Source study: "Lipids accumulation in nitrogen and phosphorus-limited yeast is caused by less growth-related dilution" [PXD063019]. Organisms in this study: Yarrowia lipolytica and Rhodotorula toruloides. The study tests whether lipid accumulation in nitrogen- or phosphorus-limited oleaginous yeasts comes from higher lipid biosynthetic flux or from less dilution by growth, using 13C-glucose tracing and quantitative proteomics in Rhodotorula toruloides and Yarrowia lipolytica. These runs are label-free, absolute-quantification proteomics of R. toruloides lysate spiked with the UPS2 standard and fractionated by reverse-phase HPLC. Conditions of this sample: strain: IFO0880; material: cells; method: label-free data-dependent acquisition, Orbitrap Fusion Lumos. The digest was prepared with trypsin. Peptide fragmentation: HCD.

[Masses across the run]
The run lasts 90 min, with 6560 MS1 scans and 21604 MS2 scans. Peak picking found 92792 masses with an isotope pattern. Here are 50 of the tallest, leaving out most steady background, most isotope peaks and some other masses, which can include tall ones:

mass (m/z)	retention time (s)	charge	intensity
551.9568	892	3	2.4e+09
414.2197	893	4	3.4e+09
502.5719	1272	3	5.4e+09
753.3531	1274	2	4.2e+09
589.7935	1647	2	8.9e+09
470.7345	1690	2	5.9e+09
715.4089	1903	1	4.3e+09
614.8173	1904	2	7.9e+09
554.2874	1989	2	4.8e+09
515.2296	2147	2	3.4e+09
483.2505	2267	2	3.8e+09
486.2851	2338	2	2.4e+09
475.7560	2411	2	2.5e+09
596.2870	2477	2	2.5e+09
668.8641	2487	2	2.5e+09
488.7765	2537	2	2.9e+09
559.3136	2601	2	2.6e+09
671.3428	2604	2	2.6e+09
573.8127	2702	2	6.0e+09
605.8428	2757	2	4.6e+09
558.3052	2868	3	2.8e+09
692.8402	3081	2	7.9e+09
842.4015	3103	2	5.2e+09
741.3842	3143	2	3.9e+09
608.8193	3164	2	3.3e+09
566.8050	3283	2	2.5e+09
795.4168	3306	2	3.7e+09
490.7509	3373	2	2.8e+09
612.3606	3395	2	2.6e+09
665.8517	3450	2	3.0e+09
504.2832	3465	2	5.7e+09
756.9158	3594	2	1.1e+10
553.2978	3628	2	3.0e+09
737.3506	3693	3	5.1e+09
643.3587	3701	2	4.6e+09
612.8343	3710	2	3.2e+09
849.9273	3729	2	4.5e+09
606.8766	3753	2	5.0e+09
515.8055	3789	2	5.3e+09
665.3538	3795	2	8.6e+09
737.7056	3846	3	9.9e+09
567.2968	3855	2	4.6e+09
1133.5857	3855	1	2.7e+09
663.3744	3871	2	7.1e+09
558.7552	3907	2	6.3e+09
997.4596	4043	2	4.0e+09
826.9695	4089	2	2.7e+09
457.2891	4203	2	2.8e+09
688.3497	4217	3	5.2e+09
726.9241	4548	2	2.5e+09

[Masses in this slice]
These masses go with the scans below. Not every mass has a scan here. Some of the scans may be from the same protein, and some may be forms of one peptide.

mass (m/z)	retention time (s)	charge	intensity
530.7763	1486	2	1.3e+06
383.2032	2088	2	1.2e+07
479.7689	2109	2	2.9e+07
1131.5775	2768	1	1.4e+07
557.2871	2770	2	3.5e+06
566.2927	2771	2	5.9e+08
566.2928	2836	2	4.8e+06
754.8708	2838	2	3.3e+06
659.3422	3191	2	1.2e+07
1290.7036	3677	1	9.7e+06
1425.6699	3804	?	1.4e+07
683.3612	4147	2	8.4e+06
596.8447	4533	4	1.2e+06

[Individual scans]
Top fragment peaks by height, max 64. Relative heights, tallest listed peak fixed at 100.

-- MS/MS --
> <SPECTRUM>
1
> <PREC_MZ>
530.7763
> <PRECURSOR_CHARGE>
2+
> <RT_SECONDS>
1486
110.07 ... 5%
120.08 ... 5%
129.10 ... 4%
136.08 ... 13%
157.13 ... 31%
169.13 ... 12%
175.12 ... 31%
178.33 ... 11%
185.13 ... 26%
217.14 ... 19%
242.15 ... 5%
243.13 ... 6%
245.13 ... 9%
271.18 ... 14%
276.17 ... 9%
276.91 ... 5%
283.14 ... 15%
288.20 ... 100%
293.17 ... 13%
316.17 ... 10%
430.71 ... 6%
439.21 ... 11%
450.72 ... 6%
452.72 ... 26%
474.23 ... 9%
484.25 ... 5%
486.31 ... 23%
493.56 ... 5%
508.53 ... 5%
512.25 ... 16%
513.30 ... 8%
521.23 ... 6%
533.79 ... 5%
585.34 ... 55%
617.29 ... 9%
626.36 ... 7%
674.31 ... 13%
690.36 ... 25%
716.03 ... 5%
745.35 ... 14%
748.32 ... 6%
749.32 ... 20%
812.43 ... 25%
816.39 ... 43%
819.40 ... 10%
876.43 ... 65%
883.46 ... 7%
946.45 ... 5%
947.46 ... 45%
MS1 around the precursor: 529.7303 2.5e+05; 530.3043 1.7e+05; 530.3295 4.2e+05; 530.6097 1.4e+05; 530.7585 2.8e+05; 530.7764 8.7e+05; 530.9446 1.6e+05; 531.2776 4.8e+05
Assignment: IAGEGM[+15.9949]PITR
Match confidence: 99%
Annotated peaks: a2 (157.13); y1 (175.12); b2 (185.13); b3 (242.15); y2 (276.17); y9++ (474.23); y4 (486.31); y6-CH4SO (626.36); y6 (690.36); y8-CH4SO (812.43); y7 (819.40); y8 (876.43); y9-CH4SO (883.46); y9 (947.46)

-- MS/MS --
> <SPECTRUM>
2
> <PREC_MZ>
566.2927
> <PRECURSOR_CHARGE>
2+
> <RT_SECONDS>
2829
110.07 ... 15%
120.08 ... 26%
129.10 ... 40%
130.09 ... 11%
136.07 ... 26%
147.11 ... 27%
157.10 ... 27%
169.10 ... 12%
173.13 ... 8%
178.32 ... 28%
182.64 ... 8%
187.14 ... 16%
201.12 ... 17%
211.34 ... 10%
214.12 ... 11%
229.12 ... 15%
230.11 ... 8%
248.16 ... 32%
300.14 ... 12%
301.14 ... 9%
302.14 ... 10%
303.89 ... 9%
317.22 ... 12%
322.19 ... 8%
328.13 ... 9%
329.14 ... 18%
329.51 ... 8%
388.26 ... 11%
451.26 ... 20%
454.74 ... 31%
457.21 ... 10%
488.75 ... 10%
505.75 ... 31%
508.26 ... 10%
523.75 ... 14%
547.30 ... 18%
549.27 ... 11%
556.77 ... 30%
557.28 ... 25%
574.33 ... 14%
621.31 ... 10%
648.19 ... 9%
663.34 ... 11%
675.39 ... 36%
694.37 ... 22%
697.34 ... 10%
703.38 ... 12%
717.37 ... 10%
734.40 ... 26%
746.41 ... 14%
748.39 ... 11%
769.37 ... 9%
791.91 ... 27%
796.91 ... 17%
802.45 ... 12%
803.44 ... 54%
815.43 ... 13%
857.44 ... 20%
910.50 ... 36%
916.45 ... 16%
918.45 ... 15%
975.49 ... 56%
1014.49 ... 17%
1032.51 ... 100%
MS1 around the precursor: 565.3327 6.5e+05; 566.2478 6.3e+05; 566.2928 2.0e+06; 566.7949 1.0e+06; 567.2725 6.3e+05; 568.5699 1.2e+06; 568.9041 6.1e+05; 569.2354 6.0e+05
Assignment: VGGDGATWAGLK
Match confidence: 99%
Annotated peaks: a2 (129.10); y1-NH3 (130.09); y1 (147.11); b2 (157.10); b3 (214.12); GAT internal (230.11); y3 (317.22); y4 (388.26); b6 (457.21); precursor-H2O++ (557.28); y5 (574.33); y6 (675.39); y7 (746.41); y8 (803.44); y9 (918.45); y10 (975.49); y11-H2O (1014.49); y11 (1032.51)

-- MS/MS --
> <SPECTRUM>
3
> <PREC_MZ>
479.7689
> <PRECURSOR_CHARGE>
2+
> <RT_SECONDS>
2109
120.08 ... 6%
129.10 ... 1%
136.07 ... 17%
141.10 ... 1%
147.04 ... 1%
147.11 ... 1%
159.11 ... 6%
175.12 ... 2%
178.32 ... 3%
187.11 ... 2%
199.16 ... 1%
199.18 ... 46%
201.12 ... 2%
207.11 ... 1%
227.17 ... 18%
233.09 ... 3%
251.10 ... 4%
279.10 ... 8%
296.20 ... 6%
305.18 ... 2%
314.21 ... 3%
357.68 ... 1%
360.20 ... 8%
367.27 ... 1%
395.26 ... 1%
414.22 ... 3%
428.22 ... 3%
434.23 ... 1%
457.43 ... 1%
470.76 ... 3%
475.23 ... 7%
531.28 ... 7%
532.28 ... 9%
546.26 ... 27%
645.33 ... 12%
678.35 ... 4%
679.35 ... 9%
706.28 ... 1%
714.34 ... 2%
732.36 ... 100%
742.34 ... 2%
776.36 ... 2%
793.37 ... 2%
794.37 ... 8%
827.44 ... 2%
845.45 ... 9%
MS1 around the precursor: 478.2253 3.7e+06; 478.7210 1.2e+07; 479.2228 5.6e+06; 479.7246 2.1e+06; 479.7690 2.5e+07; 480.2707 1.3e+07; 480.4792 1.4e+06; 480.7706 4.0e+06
Assignment: LLSVADNAR
Match confidence: 99%
Annotated peaks: SV-CO internal (159.11); y1 (175.12); SV internal (187.11); a2 (199.18); LS internal (201.12); b2 (227.17); b3-H2O (296.20); b3 (314.21); y7-H2O++ (357.68); y3 (360.20); b4-H2O (395.26); y8-H2O++ (414.22); precursor-H2O++ (470.76); y4 (475.23); y5 (546.26); y6 (645.33); y7 (732.36); y8-H2O (827.44); y8 (845.45)

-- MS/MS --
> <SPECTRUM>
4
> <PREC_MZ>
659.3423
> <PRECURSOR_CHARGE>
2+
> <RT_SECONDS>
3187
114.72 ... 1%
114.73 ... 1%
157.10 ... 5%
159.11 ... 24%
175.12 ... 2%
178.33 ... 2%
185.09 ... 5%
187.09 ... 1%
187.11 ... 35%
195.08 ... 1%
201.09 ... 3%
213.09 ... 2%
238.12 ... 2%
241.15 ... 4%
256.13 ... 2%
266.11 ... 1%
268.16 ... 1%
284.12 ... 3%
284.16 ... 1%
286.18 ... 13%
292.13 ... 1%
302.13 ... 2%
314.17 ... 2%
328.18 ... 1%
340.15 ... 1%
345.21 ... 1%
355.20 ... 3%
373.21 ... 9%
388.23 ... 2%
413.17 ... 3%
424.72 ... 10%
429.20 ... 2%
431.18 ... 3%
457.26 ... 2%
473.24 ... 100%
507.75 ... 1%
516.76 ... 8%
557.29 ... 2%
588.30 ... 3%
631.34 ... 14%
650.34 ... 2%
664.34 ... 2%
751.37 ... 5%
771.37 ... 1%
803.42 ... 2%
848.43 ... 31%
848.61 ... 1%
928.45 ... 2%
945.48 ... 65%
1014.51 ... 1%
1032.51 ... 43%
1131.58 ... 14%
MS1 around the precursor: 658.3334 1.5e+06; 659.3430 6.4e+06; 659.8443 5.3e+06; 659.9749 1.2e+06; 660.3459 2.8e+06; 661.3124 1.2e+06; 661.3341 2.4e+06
Assignment: SVVSPPSFENVR
Match confidence: 99%
Annotated peaks: SP-CO internal (157.10); a2 (159.11); y1 (175.12); SP internal (185.09); b2 (187.11); b3-H2O (268.16); VSP internal (284.16); b3 (286.18); a4 (345.21); b4-H2O (355.20); b4 (373.21); y3 (388.23); y7++ (424.72); y8++ (473.24); y9-H2O++ (507.75); y9++ (516.76); y10-H2O++ (557.29); precursor-H2O++ (650.34); y5 (664.34); y6 (751.37); y7 (848.43); y8-NH3 (928.45); y8 (945.48); y9-H2O (1014.51); y9 (1032.51); y10 (1131.58)

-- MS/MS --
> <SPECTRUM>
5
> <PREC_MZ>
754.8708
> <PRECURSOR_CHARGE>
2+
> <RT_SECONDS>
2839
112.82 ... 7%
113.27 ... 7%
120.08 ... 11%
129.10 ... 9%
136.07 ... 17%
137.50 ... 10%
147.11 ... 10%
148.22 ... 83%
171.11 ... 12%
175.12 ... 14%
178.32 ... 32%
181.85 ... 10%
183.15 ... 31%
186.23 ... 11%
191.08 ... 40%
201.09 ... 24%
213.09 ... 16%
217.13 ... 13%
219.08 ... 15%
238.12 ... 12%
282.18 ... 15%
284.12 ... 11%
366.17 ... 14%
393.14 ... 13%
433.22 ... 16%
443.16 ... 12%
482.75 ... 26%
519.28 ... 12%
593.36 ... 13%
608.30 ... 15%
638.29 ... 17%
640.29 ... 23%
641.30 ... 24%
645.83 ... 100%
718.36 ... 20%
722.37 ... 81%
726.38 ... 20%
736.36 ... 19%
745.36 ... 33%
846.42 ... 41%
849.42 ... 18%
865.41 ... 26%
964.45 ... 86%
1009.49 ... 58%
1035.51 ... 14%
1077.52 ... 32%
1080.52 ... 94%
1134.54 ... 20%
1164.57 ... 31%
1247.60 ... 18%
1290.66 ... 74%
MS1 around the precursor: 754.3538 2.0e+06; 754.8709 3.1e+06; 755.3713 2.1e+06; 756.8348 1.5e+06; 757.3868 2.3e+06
Assignment: M[+15.9949]APIAYQQAAAMAR
Match confidence: 99%
Annotated peaks: imm Y (136.07); y1 (175.12); a2 (191.08); b2 (219.08); API internal (282.18); y5 (519.28); y12++ (645.83); y7 (718.36); y8 (846.42); y9 (1009.49); y10 (1080.52); y12 (1290.66)

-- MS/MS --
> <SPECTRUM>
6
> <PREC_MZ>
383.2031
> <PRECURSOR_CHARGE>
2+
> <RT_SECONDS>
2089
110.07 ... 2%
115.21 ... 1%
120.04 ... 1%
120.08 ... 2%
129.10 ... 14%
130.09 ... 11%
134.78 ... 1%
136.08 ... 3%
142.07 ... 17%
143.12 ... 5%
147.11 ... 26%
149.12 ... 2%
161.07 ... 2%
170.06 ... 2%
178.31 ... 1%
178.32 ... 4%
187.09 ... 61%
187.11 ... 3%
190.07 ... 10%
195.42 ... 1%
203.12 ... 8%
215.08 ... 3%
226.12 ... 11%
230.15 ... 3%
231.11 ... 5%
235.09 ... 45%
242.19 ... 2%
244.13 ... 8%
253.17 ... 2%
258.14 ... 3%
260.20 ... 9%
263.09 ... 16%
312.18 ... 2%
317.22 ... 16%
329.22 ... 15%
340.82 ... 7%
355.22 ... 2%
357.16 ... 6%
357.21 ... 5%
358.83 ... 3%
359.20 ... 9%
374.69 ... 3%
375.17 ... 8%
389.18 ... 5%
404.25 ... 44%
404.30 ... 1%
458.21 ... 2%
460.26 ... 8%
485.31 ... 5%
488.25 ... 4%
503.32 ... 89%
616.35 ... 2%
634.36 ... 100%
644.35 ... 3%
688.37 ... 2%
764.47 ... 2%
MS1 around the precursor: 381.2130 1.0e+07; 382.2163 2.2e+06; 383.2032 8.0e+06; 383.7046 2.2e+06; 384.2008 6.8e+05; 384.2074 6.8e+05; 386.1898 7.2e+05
Assignment: MMVSGIK
Match confidence: 99%
Annotated peaks: y1-H2O (129.10); y1-NH3 (130.09); y1 (147.11); VS internal (187.11); MV-CO internal (203.12); VSG-H2O internal (226.12); MV internal (231.11); a2 (235.09); y2-H2O (242.19); VSG internal (244.13); SGI internal (258.14); y2 (260.20); b2 (263.09); y3 (317.22); VSGI internal (357.21); precursor-NH3++ (374.69); MVSG internal (375.17); y4 (404.25); y5-H2O (485.31); y5 (503.32); y6-H2O (616.35); y6 (634.36)

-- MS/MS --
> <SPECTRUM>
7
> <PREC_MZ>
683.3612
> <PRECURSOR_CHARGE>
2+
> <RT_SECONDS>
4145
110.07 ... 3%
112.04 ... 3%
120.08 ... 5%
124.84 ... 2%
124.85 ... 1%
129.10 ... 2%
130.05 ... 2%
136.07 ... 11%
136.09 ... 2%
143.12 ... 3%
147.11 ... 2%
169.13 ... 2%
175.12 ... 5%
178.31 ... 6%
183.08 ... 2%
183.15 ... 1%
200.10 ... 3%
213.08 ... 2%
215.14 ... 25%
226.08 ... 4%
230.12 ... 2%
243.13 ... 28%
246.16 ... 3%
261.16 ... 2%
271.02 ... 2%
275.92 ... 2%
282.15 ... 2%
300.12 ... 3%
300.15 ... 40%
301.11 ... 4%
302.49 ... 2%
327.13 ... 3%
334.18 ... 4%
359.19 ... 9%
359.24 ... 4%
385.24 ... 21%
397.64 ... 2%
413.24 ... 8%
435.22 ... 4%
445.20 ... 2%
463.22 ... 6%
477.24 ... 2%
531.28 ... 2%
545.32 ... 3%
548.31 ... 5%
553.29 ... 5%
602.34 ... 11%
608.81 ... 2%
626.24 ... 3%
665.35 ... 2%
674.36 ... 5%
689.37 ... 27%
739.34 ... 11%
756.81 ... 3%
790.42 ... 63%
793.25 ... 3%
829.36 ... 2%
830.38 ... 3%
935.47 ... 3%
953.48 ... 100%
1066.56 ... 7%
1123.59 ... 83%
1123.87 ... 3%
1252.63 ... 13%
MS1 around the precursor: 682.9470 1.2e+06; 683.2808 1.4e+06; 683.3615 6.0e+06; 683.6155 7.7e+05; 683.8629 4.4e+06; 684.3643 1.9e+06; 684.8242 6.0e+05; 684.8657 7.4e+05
Assignment: IEGLYTSGWLAR
Match confidence: 99%
Annotated peaks: imm Y (136.07); y1 (175.12); a2 (215.14); b2 (243.13); y2 (246.16); b3-H2O (282.15); b3 (300.15); GLY internal (334.18); y3 (359.24); a4 (385.24); b4 (413.24); GLYT internal (435.22); EGLY internal (463.22); y8++ (477.24); y4 (545.32); y5 (602.34); precursor-H2O++ (674.36); y6 (689.37); y7 (790.42); y8-H2O (935.47); y8 (953.48); y9 (1066.56); y10 (1123.59); y11 (1252.63)

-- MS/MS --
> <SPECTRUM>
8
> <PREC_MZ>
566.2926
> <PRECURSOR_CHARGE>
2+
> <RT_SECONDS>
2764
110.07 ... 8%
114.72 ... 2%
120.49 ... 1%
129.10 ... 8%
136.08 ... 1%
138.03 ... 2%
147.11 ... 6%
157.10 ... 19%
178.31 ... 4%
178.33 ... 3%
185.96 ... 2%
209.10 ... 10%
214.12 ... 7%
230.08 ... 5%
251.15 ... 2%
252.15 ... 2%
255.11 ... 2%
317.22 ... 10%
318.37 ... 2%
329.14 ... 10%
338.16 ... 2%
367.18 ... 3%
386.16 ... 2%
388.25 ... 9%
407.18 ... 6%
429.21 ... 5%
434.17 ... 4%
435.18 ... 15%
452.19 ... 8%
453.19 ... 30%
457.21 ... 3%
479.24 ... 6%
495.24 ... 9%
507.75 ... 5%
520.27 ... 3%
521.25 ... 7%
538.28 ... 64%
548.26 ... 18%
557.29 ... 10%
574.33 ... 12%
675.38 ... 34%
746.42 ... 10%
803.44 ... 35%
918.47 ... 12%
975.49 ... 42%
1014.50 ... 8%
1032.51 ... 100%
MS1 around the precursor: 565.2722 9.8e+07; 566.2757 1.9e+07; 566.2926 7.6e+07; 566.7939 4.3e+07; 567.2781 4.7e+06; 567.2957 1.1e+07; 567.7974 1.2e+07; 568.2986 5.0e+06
Same precursor as scan 2. The peaks in common include scan 2's y4, y5, y6, y7, y8, y9, y10 and y11.
Assignment: VGGDGATWAGLK
Match confidence: 99%
Annotated peaks: a2 (129.10); y1 (147.11); b2 (157.10); b3 (214.12); GGD internal (230.08); y3 (317.22); b4 (329.14); b5 (386.16); y4 (388.25); b6 (457.21); y10-H2O++ (479.24); y11-H2O++ (507.75); precursor-H2O++ (557.29); y5 (574.33); y6 (675.38); y7 (746.42); y8 (803.44); y9 (918.47); y10 (975.49); y11-H2O (1014.50); y11 (1032.51)

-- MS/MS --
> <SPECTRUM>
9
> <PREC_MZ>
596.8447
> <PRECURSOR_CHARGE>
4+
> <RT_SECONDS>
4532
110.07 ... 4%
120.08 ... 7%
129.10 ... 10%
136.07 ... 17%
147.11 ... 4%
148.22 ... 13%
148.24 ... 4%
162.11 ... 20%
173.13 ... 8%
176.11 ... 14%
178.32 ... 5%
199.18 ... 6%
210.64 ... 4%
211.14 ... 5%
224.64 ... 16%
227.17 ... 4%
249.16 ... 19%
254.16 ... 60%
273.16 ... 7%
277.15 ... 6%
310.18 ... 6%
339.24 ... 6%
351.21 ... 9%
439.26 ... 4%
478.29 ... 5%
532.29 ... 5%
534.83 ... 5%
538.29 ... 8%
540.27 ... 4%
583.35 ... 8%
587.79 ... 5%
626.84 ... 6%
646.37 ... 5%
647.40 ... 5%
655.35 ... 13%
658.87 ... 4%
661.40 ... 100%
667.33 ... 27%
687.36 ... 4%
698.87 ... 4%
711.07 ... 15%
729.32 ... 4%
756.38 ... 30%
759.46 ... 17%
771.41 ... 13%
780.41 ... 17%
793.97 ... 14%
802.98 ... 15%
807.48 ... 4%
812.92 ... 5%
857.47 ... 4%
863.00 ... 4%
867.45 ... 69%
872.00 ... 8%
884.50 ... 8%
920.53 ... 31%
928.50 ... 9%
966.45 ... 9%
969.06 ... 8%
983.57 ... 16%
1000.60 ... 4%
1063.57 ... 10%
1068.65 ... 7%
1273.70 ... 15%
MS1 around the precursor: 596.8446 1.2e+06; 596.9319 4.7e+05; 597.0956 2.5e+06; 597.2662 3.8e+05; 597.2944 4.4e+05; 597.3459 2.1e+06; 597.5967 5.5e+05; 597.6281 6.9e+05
Assignment: RPPPPPEIVKPLPVSLEDLYK
Match confidence: 99%
Annotated peaks: y1-H2O (129.10); imm Y (136.07); y1 (147.11); b3++ (176.11); PL internal (211.14); b4++ (224.64); LY-CO internal (249.16); b2 (254.16); b5++ (273.16); LY internal (277.15); y2 (310.18); KPL internal (339.24); b3 (351.21); PEIV internal (439.26); y9++ (532.29); y4 (538.29); y17+++ (646.37); b12++ (661.40); y5 (667.33); y19+++ (711.07); b14++ (759.46); b7 (771.41); y6 (780.41); b15-H2O++ (793.97); b15++ (802.98); y14++ (807.48); y7 (867.45); y15++ (872.00); b8 (884.50); y16++ (920.53); y17++ (969.06); b9 (983.57); y9 (1063.57); y11 (1273.70)

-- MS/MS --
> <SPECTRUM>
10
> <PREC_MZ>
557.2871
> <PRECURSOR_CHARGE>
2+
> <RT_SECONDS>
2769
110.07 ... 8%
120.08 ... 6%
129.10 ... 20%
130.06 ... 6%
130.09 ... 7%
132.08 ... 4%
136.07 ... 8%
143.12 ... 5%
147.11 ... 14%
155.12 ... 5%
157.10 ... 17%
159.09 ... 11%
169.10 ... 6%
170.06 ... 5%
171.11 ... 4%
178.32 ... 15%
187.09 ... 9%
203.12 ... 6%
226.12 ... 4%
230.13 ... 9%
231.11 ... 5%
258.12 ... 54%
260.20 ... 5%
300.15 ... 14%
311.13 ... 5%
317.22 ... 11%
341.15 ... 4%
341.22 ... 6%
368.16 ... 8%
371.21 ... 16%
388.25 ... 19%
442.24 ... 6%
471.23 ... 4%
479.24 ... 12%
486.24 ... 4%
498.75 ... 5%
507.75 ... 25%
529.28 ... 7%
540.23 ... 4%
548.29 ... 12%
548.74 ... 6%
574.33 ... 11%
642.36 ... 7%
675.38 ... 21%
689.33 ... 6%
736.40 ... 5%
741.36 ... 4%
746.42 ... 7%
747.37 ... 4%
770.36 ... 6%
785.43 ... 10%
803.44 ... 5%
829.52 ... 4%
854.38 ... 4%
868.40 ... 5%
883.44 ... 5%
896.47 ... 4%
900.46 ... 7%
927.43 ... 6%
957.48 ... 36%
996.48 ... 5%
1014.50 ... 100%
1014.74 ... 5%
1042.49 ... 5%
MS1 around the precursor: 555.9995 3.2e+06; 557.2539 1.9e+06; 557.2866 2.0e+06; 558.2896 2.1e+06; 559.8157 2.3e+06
Relative to scan 8, this peptide measures about 18.01 Da lighter. Recurring here: scan 8's b2, y1, y3, y4, y5, y6, y7 and y8. Shifted by that mass: scan 8's b4 to 311.13, b5 to 368.16, y9 to 900.46, y10 to 957.48, y11 to 1014.50.
Assignment: VGGD[-18.0106]GATWAGLK
Match confidence: 90%
Annotated peaks: a2 (129.10); y1-NH3 (130.09); GL-CO internal (143.12); y1 (147.11); b2 (157.10); imm W (159.09); GL internal (171.11); WA-CO internal (230.13); WA internal (258.12); y2 (260.20); b4 (311.13); y3 (317.22); b5 (368.16); y4 (388.25); y10++ (479.24); y11-H2O++ (498.75); y11++ (507.75); y5 (574.33); y6 (675.38); y7 (746.42); y8-H2O (785.43); y8 (803.44); b10 (854.38); y9 (900.46); y10 (957.48); y11-H2O (996.48); y11 (1014.50)

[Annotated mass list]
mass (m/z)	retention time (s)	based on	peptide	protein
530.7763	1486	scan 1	IAGEGM[+15.9949]PITR	BY PROTMAP: gi|472583907|gb|EMS21523.1| DnaJ family protein [Rhodosporidium toruloides NP11] gi|647400456|emb|CDR45934.1| RHTO0S11e06458g1_1 [Rhodosporidium toruloides] (A0A0K3CV79)
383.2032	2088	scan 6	MMVSGIK	Thiazole biosynthetic enzyme (A0A0K3CNT2)
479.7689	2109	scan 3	LLSVADNAR	NADPH:adrenodoxin oxidoreductase, mitochondrial (A0A0K3CKM0)
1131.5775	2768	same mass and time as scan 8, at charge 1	VGGDGATWAGLK	Thiazole biosynthetic enzyme (A0A0K3CNT2)
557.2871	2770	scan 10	VGGD[-18.0106]GATWAGLK	Thiazole biosynthetic enzyme (A0A0K3CNT2)
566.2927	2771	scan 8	VGGDGATWAGLK	Thiazole biosynthetic enzyme (A0A0K3CNT2)
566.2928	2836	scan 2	VGGDGATWAGLK	Thiazole biosynthetic enzyme (A0A0K3CNT2)
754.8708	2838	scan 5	M[+15.9949]APIAYQQAAAMAR	Ras-related C3 botulinum toxin substrate 3 (A0A511KDI6)
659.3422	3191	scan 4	SVVSPPSFENVR	Ras-related C3 botulinum toxin substrate 3 (A0A511KDI6)
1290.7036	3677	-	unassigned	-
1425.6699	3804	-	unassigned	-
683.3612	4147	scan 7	IEGLYTSGWLAR	NADPH:adrenodoxin oxidoreductase, mitochondrial (A0A0K3CKM0)
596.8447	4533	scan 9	RPPPPPEIVKPLPVSLEDLYK	BY PROTMAP: gi|472583907|gb|EMS21523.1| DnaJ family protein [Rhodosporidium toruloides NP11] gi|647400456|emb|CDR45934.1| RHTO0S11e06458g1_1 [Rhodosporidium toruloides] (A0A0K3CV79)

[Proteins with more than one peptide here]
- Scans 1 and 9: 2 peptides of BY PROTMAP: gi|472583907|gb|EMS21523.1| DnaJ family protein [Rhodosporidium toruloides NP11] gi|647400456|emb|CDR45934.1| RHTO0S11e06458g1_1 [Rhodosporidium toruloides] (FGENESH: predicted gene_16.93, A0A0K3CV79). These scans cover residues 202-222 and 348-357 of its 392 residues.
- Scans 2, 6, 8 and 10: 2 peptides of Thiazole biosynthetic enzyme (FGENESH: predicted gene_9.38, A0A0K3CNT2). These scans cover residues 58-69 and 341-347 of its 383 residues.
- Scans 3 and 7: 2 peptides of NADPH:adrenodoxin oxidoreductase, mitochondrial (FGENESH: predicted gene_9.444, A0A0K3CKM0). These scans cover residues 54-62 and 437-448 of its 533 residues.
- Scans 4 and 5: 2 peptides of Ras-related C3 botulinum toxin substrate 3 (Rt10032_c05g2440, A0A511KDI6). These scans cover residues 83-94 and 134-147 of its 197 residues.